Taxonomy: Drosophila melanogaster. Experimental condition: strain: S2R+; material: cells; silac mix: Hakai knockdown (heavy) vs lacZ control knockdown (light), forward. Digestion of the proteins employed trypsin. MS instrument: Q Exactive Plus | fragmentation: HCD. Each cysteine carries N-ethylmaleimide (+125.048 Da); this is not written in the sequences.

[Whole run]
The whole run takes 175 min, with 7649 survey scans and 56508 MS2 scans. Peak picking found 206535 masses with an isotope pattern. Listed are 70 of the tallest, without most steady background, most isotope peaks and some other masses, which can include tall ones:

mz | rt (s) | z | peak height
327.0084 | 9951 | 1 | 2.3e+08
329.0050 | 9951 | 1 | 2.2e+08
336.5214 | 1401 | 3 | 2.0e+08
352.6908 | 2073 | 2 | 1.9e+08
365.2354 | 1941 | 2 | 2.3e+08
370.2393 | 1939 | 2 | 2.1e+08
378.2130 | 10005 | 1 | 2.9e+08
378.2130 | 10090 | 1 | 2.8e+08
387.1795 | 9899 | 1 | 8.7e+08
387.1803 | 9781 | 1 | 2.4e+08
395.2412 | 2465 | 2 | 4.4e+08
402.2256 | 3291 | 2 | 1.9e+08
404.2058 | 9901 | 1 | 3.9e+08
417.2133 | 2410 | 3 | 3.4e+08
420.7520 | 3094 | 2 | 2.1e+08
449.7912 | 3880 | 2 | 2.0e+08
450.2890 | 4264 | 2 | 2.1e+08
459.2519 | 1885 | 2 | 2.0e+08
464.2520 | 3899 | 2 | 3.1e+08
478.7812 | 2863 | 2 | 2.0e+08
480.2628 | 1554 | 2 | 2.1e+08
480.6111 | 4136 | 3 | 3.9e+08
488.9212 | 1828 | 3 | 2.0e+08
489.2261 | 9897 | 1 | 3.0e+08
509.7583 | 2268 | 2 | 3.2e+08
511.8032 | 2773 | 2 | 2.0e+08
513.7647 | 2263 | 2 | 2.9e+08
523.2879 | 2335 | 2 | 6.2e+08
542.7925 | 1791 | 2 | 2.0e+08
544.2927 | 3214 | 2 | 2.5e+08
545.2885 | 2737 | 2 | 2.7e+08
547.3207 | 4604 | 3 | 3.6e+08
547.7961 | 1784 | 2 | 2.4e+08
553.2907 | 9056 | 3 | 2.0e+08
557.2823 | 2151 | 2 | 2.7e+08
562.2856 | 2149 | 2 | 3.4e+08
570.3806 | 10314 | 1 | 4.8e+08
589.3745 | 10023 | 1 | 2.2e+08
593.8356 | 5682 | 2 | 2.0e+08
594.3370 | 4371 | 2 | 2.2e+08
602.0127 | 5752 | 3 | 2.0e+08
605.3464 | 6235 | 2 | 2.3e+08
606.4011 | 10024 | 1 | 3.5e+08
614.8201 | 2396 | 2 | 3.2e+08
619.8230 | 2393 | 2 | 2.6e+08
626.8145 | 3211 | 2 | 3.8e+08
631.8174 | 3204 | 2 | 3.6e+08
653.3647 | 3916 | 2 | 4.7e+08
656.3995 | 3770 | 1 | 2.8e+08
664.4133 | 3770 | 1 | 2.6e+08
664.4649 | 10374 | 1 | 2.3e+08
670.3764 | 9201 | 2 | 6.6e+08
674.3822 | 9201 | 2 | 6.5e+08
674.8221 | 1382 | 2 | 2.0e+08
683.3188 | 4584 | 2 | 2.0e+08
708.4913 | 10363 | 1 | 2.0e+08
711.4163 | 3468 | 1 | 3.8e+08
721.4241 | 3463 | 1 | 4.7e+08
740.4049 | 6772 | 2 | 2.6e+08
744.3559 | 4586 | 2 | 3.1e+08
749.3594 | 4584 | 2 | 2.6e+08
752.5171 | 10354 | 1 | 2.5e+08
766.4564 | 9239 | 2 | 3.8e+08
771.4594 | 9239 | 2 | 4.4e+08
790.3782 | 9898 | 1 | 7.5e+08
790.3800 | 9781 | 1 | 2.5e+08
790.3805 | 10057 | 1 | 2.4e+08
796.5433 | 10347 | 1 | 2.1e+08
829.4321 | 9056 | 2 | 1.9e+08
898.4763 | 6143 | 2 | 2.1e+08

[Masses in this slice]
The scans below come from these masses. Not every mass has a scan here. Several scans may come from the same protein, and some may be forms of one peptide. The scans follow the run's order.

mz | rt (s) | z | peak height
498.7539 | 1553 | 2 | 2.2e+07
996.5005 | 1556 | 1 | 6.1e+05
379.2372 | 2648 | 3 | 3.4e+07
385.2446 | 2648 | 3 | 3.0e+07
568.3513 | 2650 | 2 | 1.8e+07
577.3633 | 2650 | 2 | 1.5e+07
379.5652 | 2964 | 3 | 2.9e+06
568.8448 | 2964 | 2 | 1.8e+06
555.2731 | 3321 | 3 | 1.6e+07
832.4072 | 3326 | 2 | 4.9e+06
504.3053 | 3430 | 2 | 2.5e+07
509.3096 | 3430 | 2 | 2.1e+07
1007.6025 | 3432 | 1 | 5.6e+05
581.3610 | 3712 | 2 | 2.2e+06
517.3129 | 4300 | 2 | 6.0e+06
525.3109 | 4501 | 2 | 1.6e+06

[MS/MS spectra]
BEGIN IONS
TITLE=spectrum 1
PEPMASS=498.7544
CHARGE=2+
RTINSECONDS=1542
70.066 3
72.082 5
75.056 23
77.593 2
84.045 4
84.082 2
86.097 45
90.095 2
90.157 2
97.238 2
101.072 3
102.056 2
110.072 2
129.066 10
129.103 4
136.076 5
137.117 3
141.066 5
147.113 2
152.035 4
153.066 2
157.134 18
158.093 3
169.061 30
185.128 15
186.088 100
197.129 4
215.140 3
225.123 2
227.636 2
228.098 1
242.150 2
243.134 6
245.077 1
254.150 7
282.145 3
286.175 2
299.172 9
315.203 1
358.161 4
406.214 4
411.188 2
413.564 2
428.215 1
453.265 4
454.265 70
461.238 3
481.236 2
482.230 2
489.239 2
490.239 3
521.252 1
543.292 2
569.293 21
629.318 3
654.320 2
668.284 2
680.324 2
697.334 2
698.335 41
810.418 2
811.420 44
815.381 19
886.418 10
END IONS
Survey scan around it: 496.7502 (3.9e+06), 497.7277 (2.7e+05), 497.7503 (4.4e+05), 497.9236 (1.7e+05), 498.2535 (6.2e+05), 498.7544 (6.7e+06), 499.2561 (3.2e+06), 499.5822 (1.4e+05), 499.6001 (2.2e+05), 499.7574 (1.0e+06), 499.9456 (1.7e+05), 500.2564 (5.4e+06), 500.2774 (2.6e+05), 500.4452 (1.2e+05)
Peak identities: y1 at 185.128 | y2 at 286.175 | y4 at 454.265 | y4(2+) at 227.636 | y5 at 569.293 | y6 at 698.335 | y7 at 811.420 | y7(2+) at 406.214 | b2 at 186.088 | b3 at 299.172 | b4 at 428.215 | y6-H2O at 680.324 | y8-H2O(2+) at 461.238 | b2-NH3 at 169.061 | b3-NH3 at 282.145 | b4-NH3 at 411.188 | a2 at 158.093 | p-NH3(2+) at 490.239 | internal IE-CO at 215.140 | internal IE-H2O at 225.123 | internal QI at 242.150 | internal IE at 243.134 | internal ED at 245.077 | internal IED at 358.161 | immonium P at 70.066 | immonium E-H2O at 84.045 | immonium L/I at 86.097 | immonium Q at 101.072 | immonium E at 102.056
Putative peptide: GQIEDPATR(+10) (0.99)

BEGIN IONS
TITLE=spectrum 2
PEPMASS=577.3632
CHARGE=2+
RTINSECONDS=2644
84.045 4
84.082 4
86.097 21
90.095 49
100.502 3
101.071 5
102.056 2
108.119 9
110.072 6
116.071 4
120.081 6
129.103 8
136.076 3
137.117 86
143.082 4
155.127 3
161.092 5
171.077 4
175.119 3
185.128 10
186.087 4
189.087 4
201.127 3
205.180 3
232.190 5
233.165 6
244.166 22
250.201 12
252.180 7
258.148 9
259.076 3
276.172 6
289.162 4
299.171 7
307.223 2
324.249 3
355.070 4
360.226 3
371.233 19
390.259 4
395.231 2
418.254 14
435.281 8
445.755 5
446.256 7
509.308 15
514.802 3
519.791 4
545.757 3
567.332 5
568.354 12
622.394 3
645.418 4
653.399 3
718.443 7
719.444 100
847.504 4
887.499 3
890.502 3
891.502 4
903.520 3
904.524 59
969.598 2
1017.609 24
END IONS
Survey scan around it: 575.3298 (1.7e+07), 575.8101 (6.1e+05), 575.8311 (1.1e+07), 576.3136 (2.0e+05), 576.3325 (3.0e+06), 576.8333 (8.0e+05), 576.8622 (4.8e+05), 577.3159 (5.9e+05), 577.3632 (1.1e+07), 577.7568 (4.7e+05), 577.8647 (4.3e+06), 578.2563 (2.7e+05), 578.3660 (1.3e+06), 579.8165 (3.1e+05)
Peak identities: y1 at 185.128 | y4 at 509.308 | y5 at 622.394 | y6 at 719.444 | y6(2+) at 360.226 | y7 at 847.504 | y8 at 904.524 | y9 at 1017.609 | b2 at 250.201 | b3 at 307.223 | b4 at 435.281 | b6 at 645.418 | b9 at 969.598 | y3-NH3 at 395.231 | y8-NH3 at 887.499 | b2-H2O at 232.190 | b4-NH3 at 418.254 | p-H2O(2+) at 568.354 | internal GQ at 186.087 | internal LGQ at 299.171 | immonium Q-NH3 at 84.045 | immonium L/I at 86.097 | immonium Q at 101.071
Putative peptide: K(+8)LGQPLPQVR(+10) (0.99)

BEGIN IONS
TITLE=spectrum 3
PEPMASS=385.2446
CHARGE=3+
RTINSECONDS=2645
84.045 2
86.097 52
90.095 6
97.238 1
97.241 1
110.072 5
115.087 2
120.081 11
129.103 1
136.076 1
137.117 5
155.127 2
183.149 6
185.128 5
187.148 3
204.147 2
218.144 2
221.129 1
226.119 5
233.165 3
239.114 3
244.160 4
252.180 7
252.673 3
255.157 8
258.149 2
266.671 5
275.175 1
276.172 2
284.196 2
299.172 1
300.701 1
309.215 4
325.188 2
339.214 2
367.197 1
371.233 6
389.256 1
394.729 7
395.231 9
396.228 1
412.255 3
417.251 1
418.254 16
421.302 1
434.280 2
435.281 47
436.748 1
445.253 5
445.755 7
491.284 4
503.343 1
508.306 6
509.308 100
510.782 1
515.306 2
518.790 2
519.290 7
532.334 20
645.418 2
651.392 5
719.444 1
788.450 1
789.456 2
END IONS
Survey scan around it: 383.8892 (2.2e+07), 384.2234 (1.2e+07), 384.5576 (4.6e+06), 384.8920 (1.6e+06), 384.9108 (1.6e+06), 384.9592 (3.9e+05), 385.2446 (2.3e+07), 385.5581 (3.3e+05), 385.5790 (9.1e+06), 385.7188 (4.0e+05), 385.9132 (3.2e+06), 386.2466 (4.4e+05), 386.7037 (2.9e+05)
Same neutral mass as scan 2, in a different charge state and at about the same time. Recurring here: scan 2's b4, b6, y1, y4 and y6.
Peak identities: y1 at 185.128 | y2 at 284.196 | y3 at 412.255 | y4 at 509.308 | y4(2+) at 255.157 | y6 at 719.444 | b4 at 435.281 | b4(2+) at 218.144 | b5 at 532.334 | b5(2+) at 266.671 | b6 at 645.418 | y3-NH3 at 395.231 | b4-NH3 at 418.254 | b5-NH3 at 515.306 | internal QP at 226.119 | internal LGQ at 299.172 | internal PQV at 325.188 | internal LGQP at 396.228 | immonium Q-NH3 at 84.045 | immonium L/I at 86.097
Putative peptide: K(+8)LGQPLPQVR(+10) (0.99)

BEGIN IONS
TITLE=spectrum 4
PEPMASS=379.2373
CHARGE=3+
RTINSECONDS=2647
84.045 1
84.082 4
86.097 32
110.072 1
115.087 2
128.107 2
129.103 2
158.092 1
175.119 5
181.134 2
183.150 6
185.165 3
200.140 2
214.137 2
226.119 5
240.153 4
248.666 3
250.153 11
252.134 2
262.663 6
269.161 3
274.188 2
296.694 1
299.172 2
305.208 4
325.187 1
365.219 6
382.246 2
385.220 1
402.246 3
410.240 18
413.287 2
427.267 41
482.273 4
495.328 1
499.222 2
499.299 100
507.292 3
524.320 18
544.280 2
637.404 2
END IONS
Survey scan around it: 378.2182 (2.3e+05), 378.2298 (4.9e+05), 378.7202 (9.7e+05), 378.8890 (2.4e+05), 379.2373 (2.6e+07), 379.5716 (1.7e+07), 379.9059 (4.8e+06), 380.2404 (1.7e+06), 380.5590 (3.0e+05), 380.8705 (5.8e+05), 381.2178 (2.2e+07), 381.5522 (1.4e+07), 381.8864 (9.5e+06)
Peak identities: y1 at 175.119 | y2 at 274.188 | y3 at 402.246 | y4 at 499.299 | y4(2+) at 250.153 | b4 at 427.267 | b4(2+) at 214.137 | b5 at 524.320 | b5(2+) at 262.663 | b6 at 637.404 | y1-NH3 at 158.092 | y3-NH3 at 385.220 | y4-NH3 at 482.273 | b4-NH3 at 410.240 | b5-NH3 at 507.292 | internal QP at 226.119 | internal LGQ at 299.172 | internal PQV at 325.187 | immonium Q-NH3 at 84.045 | immonium K-NH3 at 84.082 | immonium L/I at 86.097
Putative peptide: KLGQPLPQVR (0.99)

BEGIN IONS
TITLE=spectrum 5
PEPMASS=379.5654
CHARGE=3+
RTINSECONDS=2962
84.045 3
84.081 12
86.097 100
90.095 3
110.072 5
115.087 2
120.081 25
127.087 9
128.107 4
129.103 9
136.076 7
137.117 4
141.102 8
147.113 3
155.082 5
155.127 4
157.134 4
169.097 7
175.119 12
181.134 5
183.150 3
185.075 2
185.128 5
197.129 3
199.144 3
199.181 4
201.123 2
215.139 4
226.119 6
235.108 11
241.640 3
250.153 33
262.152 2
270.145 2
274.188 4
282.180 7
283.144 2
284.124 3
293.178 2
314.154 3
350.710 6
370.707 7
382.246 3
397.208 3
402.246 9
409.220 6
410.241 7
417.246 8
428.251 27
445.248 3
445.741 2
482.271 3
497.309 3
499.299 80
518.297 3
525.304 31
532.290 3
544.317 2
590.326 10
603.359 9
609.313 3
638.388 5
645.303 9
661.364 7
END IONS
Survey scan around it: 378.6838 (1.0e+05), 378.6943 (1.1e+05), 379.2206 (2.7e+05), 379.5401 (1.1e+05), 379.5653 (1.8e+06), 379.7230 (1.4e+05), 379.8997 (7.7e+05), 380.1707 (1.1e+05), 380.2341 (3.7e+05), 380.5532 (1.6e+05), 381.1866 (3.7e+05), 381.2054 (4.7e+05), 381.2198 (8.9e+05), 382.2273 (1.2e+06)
Relative to scan 4, the neutral mass is about 0.98 Da heavier. Shared peaks include that scan's y1, y2, y3, y4 and y4(2+). Shifted by that mass: that scan's b4 to 428.251, b5 to 525.304, b6 to 638.388.
Peak identities: y1 at 175.119 | y2 at 274.188 | y3 at 402.246 | y4 at 499.299 | y4(2+) at 250.153 | b4 at 428.251 | b5 at 525.304 | b6 at 638.388 | y4-NH3 at 482.271 | y4-NH3(2+) at 241.640 | b3-NH3 at 282.180 | b3-H2O(2+) at 141.102 | b4-H2O at 410.241 | a5 at 497.309 | internal PQ at 226.119 | internal GQ(deam)P at 284.124 | internal LGQ(deam)P at 397.208 | immonium Q-NH3 at 84.045 | immonium K-NH3 at 84.081 | immonium L/I at 86.097
Putative peptide: KLGQ(deam)PLPQVR (0.95)

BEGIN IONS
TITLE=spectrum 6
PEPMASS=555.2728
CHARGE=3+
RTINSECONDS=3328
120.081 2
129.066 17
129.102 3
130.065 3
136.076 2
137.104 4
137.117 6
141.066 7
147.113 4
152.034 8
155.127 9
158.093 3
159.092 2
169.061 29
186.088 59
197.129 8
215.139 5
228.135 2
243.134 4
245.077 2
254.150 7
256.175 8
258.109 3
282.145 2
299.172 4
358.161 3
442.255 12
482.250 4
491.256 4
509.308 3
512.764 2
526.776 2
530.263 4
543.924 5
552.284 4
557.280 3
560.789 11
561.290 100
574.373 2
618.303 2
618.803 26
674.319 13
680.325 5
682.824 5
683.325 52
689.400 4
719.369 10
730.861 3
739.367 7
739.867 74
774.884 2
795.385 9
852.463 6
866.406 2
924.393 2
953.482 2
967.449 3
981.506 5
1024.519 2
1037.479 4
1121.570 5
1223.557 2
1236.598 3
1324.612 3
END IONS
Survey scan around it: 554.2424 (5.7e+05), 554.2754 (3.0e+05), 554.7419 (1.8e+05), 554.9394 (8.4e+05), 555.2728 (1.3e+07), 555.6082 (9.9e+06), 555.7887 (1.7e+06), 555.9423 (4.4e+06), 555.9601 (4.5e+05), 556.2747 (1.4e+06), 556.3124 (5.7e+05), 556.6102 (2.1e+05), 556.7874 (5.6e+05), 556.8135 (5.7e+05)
Relative to scan 1, this peptide measures about 667.30 Da heavier. Recurring here: that scan's b2 and b3. Moved by the same mass, divided by the ion's charge: scan 1's y2 to 953.482 (y7 here), y4 to 1121.570 (y9 here), y4(2+) to 561.290 (y9(2+) here), y5 to 1236.598 (y10 here), y7(2+) to 739.867 (y12(2+) here).
Peak identities: y1 at 155.127 | y2 at 256.175 | y3 at 442.255 | y4 at 557.280 | y7 at 953.482 | y8 at 1024.519 | y8(2+) at 512.764 | y9 at 1121.570 | y9(2+) at 561.290 | y10 at 1236.598 | y10(2+) at 618.803 | y11(2+) at 683.325 | y12(2+) at 739.867 | b2 at 186.088 | b3 at 299.172 | y1-H2O at 137.117 | y9-H2O(2+) at 552.284 | y11-H2O(2+) at 674.319 | y12-H2O(2+) at 730.861 | y13-NH3(2+) at 795.385 | b2-NH3 at 169.061 | b3-NH3 at 282.145 | a2 at 158.093 | internal IE-CO at 215.139 | internal IE at 243.134 | internal ED at 245.077 | internal IED at 358.161 | internal PATR(+10)ED at 680.325 | immonium W at 159.092
Putative peptide: GQIEDPATR(+10)EDWTK(+8) (0.99)

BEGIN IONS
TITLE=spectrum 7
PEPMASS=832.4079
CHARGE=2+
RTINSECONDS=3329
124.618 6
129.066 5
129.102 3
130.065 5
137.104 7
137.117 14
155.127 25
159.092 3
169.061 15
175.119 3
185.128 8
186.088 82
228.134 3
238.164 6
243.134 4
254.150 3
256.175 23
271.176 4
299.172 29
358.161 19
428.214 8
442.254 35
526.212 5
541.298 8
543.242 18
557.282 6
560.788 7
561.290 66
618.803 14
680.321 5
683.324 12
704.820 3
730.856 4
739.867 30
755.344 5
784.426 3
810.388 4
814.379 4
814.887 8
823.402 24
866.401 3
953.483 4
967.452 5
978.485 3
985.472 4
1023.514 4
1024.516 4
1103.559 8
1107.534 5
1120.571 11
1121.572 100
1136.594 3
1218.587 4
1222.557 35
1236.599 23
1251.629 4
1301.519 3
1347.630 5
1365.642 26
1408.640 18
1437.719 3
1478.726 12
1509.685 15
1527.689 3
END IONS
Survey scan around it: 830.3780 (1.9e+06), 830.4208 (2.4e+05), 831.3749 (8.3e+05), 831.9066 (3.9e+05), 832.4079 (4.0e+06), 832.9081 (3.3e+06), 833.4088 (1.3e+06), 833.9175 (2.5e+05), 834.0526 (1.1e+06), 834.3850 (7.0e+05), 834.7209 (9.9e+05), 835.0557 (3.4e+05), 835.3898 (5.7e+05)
The same neutral mass as scan 6, at another charge and at about the same time. Shared peaks include that scan's y7, y8, y9, y9(2+), y10, y10(2+), y11(2+) and y12(2+).
Peak identities: y1 at 155.127 | y2 at 256.175 | y3 at 442.254 | y4 at 557.282 | y7 at 953.483 | y8 at 1024.516 | y9 at 1121.572 | y9(2+) at 561.290 | y10 at 1236.599 | y10(2+) at 618.803 | y11 at 1365.642 | y11(2+) at 683.324 | y12 at 1478.726 | y12(2+) at 739.867 | b2 at 186.088 | b3 at 299.172 | b4 at 428.214 | b5 at 543.242 | b9 at 978.485 | b10 at 1107.534 | b11 at 1222.557 | b12 at 1408.640 | b12(2+) at 704.820 | b13 at 1509.685 | b13(2+) at 755.344 | y1-H2O at 137.117 | y2-H2O at 238.164 | y9-H2O at 1103.559 | y10-H2O at 1218.587 | y11-H2O at 1347.630 | y12-H2O(2+) at 730.856 | b2-NH3 at 169.061 | b5-NH3 at 526.212 | a3 at 271.176 | p-H2O(2+) at 823.402 | internal IE at 243.134 | internal IED at 358.161 | internal PATR(+10)ED at 680.321 | immonium W at 159.092
Putative peptide: GQIEDPATR(+10)EDWTK(+8) (0.99)

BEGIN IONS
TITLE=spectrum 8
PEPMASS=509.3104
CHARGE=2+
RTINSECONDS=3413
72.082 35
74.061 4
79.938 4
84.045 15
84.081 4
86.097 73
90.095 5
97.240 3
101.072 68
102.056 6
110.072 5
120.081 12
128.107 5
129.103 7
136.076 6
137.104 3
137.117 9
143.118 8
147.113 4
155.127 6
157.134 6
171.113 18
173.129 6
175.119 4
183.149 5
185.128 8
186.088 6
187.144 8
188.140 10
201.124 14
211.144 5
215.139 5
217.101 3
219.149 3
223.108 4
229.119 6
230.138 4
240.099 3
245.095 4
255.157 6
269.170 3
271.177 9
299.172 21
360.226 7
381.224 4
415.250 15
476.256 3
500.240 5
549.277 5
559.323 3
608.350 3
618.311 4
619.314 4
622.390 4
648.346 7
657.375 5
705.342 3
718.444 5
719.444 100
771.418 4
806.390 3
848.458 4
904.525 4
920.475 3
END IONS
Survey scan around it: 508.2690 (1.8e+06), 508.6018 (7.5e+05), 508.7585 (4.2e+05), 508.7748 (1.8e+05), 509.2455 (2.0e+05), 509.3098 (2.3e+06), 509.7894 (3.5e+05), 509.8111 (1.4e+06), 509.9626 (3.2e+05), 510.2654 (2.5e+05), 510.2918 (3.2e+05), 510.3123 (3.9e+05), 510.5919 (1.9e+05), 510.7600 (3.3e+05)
Against scan 2, this peptide measures about 136.11 Da lighter. Shared peaks include that scan's y1, y5, y6, y6(2+) and y8. Shifted by that mass: that scan's b3 to 171.113 (b2 here), b4 to 299.172 (b3 here).
Peak identities: y1 at 185.128 | y4(2+) at 255.157 | y5 at 622.390 | y6 at 719.444 | y6(2+) at 360.226 | y8 at 904.525 | b2 at 171.113 | b3 at 299.172 | a2 at 143.118 | a3 at 271.177 | internal PL-CO at 183.149 | internal GQ at 186.088 | internal PL at 211.144 | immonium V at 72.082 | immonium Q-NH3 at 84.045 | immonium L/I at 86.097 | immonium Q at 101.072
Putative peptide: LGQPLPQVR(+10) (0.98)

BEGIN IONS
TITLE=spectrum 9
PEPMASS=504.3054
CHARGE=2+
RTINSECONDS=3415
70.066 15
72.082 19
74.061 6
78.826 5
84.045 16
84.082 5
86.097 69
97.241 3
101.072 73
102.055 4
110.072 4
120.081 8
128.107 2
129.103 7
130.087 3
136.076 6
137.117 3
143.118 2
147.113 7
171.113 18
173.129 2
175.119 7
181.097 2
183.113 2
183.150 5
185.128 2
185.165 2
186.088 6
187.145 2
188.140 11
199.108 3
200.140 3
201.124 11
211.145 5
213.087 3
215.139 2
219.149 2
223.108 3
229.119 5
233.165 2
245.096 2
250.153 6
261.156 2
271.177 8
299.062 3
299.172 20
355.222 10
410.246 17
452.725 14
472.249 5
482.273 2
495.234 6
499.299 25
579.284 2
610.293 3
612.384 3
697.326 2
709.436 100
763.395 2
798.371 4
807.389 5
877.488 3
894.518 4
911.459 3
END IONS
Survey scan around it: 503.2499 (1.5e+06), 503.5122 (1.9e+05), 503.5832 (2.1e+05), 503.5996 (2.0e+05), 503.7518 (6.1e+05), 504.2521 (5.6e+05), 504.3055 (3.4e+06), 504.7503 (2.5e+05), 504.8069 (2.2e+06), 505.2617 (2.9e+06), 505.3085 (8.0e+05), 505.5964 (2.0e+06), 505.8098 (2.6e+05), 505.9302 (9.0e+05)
Relative to scan 8, the neutral mass is about 10.01 Da lighter. Recurring here: that scan's b2 and b3. Moved by the same mass, divided by the ion's charge: scan 8's y1 to 175.119, y4(2+) to 250.153, y5 to 612.384, y6 to 709.436, y6(2+) to 355.222.
Peak identities: y1 at 175.119 | y4 at 499.299 | y4(2+) at 250.153 | y5 at 612.384 | y6 at 709.436 | y6(2+) at 355.222 | y8 at 894.518 | b2 at 171.113 | b3 at 299.172 | y4-NH3 at 482.273 | y8-NH3 at 877.488 | a2 at 143.118 | a3 at 271.177 | internal PL-CO at 183.150 | internal GQ at 186.088 | internal PL at 211.145 | immonium P at 70.066 | immonium V at 72.082 | immonium Q-NH3 at 84.045 | immonium L/I at 86.097 | immonium Q at 101.072
Putative peptide: LGQPLPQVR (0.99)
Probable co-eluting peptide: VEQFVLTSPHDNK, charge 3, m/z 505.26; its peaks: y1 at 147.113 | b2 at 229.119 | y2 at 261.156 | y5 at 610.293 | y6 at 697.326 | y7 at 798.371 | y8 at 911.459

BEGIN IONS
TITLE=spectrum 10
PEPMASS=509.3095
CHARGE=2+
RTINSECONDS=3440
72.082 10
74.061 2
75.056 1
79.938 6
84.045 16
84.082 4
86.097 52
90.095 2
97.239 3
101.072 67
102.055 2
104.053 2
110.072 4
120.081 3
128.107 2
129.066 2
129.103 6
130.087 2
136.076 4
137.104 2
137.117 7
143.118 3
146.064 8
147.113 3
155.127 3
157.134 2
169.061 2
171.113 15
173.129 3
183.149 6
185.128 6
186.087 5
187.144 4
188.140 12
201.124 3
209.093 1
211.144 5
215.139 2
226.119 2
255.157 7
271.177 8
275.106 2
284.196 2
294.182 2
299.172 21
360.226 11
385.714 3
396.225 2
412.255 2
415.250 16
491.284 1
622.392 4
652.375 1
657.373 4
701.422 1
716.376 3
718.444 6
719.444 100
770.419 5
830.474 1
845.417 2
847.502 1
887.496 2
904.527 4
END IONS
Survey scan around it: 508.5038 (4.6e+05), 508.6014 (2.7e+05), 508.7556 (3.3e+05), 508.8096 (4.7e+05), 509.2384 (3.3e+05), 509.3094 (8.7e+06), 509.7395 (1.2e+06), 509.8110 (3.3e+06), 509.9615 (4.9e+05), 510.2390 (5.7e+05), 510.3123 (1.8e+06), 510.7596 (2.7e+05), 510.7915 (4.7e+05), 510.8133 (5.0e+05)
The same precursor as scan 8 and at about the same time. The peaks in common include that scan's b2, b3, y1, y4(2+), y5, y6, y6(2+) and y8.
Peak identities: y1 at 185.128 | y2 at 284.196 | y3 at 412.255 | y4(2+) at 255.157 | y5 at 622.392 | y6 at 719.444 | y6(2+) at 360.226 | y7 at 847.502 | y8 at 904.527 | b2 at 171.113 | b3 at 299.172 | b4 at 396.225 | y7-NH3 at 830.474 | y8-NH3 at 887.496 | a2 at 143.118 | a3 at 271.177 | internal PL-CO at 183.149 | internal GQ at 186.087 | internal PL at 211.144 | internal QP at 226.119 | immonium V at 72.082 | immonium Q-NH3 at 84.045 | immonium L/I at 86.097 | immonium Q at 101.072
Putative peptide: LGQPLPQVR(+10) (0.99)

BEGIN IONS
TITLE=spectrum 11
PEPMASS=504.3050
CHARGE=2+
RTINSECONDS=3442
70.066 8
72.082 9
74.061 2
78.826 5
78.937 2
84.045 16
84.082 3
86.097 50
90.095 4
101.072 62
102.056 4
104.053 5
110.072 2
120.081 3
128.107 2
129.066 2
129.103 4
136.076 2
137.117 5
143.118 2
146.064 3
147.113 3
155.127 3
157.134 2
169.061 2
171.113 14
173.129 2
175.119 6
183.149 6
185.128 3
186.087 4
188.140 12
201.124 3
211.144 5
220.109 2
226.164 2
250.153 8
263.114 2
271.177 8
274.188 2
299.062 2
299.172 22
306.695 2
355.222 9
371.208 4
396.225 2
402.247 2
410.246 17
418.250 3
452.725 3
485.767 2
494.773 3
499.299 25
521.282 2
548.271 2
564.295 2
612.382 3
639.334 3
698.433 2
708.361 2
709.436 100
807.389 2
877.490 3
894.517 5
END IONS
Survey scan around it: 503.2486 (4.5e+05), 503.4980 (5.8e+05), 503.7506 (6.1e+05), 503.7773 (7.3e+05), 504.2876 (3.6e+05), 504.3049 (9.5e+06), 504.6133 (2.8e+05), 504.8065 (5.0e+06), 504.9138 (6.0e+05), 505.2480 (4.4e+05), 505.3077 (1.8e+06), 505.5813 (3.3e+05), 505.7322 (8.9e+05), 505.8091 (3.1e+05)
Same precursor as scan 9 and at about the same time. The peaks in common include scan 9's b3, y1, y4, y4(2+), y5, y6, y6(2+) and y8.
Peak identities: y1 at 175.119 | y2 at 274.188 | y3 at 402.247 | y4 at 499.299 | y4(2+) at 250.153 | y5 at 612.382 | y5(2+) at 306.695 | y6 at 709.436 | y6(2+) at 355.222 | y8 at 894.517 | b2 at 171.113 | b3 at 299.172 | b4 at 396.225 | y8-NH3 at 877.490 | a2 at 143.118 | a3 at 271.177 | internal PL-CO at 183.149 | internal GQ at 186.087 | internal PL at 211.144 | immonium P at 70.066 | immonium V at 72.082 | immonium Q-NH3 at 84.045 | immonium L/I at 86.097 | immonium Q at 101.072
Putative peptide: LGQPLPQVR (0.99)

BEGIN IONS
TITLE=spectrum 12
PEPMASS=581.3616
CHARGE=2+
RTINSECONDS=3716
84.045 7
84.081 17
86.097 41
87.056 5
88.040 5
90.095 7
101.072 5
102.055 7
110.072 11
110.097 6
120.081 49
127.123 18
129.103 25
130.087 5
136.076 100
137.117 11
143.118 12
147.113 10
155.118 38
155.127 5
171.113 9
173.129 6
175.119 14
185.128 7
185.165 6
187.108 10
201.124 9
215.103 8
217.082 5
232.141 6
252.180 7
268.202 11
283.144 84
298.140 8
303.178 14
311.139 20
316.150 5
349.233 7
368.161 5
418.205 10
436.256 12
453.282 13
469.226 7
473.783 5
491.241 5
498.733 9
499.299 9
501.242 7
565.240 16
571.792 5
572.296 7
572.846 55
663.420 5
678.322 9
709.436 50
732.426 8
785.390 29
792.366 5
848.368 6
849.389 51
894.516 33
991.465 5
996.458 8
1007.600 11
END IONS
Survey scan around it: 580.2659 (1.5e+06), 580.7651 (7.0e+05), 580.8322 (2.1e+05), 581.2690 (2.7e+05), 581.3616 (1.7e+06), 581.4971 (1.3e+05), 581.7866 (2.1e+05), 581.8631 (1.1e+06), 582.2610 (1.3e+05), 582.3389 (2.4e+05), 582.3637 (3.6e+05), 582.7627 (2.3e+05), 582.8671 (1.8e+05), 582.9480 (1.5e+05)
Relative to scan 4, this peptide measures about 26.02 Da heavier. The peaks in common include scan 4's y1 and y4. Shifted by that mass: scan 4's b4 to 453.282, b6 to 663.420.
Peak identities: y1 at 175.119 | y4 at 499.299 | y6 at 709.436 | y8 at 894.516 | y9 at 1007.600 | b1 at 155.118 | b2 at 268.202 | b4 at 453.282 | b6 at 663.420 | b4-NH3 at 436.256 | a1 at 127.123 | p-NH3(2+) at 572.846 | immonium Q-NH3 at 84.045 | immonium K-NH3 at 84.081 | immonium L/I at 86.097 | immonium Q at 101.072
Putative peptide: (+26)-KLGQPLPQVR (0.70)

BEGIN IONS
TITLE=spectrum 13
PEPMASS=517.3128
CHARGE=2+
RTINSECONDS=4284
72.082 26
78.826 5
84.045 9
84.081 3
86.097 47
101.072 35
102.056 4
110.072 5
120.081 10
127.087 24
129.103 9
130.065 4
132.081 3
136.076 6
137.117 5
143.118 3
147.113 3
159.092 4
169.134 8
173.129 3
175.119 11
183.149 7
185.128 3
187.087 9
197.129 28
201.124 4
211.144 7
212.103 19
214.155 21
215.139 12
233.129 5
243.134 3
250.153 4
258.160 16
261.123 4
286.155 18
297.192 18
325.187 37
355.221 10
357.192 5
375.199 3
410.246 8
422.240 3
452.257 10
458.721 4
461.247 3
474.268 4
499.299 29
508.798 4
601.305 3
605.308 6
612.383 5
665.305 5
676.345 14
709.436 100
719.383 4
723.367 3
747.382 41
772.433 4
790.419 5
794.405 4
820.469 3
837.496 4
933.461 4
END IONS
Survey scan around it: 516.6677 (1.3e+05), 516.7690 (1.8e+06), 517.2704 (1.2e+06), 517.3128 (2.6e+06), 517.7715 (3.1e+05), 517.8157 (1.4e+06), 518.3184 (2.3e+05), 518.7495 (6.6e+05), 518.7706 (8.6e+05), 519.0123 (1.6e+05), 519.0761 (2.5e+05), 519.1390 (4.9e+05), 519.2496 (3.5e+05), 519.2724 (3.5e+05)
Relative to scan 9, the neutral mass is about 26.01 Da heavier. Recurring here: that scan's y1, y4, y4(2+), y5, y6 and y6(2+). Shifted by that mass: that scan's b2 to 197.129, b3 to 325.187.
Peak identities: y1 at 175.119 | y4 at 499.299 | y4(2+) at 250.153 | y5 at 612.383 | y6 at 709.436 | y6(2+) at 355.221 | y7 at 837.496 | b2 at 197.129 | b3 at 325.187 | b4 at 422.240 | y7-NH3 at 820.469 | a2 at 169.134 | a3 at 297.192 | p-NH3(2+) at 508.798 | internal PL-CO at 183.149 | internal PL at 211.144 | immonium V at 72.082 | immonium Q-NH3 at 84.045 | immonium L/I at 86.097 | immonium Q at 101.072
Putative peptide: (+26)-LGQPLPQVR (0.85)

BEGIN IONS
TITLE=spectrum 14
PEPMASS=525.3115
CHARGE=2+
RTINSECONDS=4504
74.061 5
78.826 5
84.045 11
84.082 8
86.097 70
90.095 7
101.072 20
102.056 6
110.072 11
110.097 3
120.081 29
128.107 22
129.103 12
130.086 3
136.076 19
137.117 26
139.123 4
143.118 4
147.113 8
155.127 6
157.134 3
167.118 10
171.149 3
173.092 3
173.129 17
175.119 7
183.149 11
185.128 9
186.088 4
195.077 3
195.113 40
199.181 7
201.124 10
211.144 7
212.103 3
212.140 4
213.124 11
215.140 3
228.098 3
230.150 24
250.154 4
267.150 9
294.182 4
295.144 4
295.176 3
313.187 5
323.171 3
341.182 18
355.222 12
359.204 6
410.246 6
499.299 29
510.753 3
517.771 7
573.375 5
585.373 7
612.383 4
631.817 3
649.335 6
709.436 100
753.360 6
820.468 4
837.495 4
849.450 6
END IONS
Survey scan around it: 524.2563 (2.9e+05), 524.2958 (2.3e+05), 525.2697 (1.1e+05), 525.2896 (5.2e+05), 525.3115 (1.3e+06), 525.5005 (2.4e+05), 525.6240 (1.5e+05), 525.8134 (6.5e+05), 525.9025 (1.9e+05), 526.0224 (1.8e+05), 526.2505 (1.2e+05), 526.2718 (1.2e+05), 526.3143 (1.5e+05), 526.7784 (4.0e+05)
Compared with scan 9, this peptide measures about 42.01 Da heavier. Shared peaks include scan 9's y1, y4, y4(2+), y5, y6 and y6(2+). Shifted by that mass: scan 9's b2 to 213.124, b3 to 341.182.
Peak identities: y1 at 175.119 | y4 at 499.299 | y4(2+) at 250.154 | y5 at 612.383 | y6 at 709.436 | y6(2+) at 355.222 | y7 at 837.495 | b2 at 213.124 | b3 at 341.182 | y7-NH3 at 820.468 | b2-H2O at 195.113 | b3-H2O at 323.171 | a1 at 128.107 | a2 at 185.128 | a3 at 313.187 | internal PL-CO at 183.149 | internal GQ at 186.088 | internal PL at 211.144 | immonium Q-NH3 at 84.045 | immonium L/I at 86.097 | immonium Q at 101.072
Putative peptide: (ac)-LGQPLPQVR (0.80)

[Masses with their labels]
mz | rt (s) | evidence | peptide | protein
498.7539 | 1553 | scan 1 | GQIEDPATR(+10) | EG:22E5.5
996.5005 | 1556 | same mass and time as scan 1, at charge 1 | GQIEDPATR(+10) | EG:22E5.5
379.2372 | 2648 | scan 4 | KLGQPLPQVR | EG:22E5.5
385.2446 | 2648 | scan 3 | K(+8)LGQPLPQVR(+10) | EG:22E5.5
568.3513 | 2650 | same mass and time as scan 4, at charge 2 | KLGQPLPQVR | EG:22E5.5
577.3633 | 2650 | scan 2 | K(+8)LGQPLPQVR(+10) | EG:22E5.5
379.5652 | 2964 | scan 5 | KLGQ(deam)PLPQVR | EG:22E5.5
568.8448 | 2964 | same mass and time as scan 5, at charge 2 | KLGQ(deam)PLPQVR | EG:22E5.5
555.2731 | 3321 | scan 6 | GQIEDPATR(+10)EDWTK(+8) | EG:22E5.5
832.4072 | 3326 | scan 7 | GQIEDPATR(+10)EDWTK(+8) | EG:22E5.5
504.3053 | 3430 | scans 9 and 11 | LGQPLPQVR | EG:22E5.5
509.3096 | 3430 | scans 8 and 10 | LGQPLPQVR(+10) | EG:22E5.5
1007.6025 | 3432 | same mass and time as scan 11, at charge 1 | LGQPLPQVR | EG:22E5.5
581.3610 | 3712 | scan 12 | (+26)-KLGQPLPQVR (uncertain) | EG:22E5.5, if the peptide is right
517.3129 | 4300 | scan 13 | (+26)-LGQPLPQVR | EG:22E5.5
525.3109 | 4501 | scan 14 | (ac)-LGQPLPQVR (uncertain) | EG:22E5.5, if the peptide is right

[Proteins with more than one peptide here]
- Scans 1, 2, 3, 4, 5, 6, 7, 8, 9, 10, 11 and 13: 4 peptides of EG:22E5.5 protein (EG:22E5.5, Q7K7B5). These scans cover residues 642-665 of its 665 residues. Scans 12 and 14 may belong here too.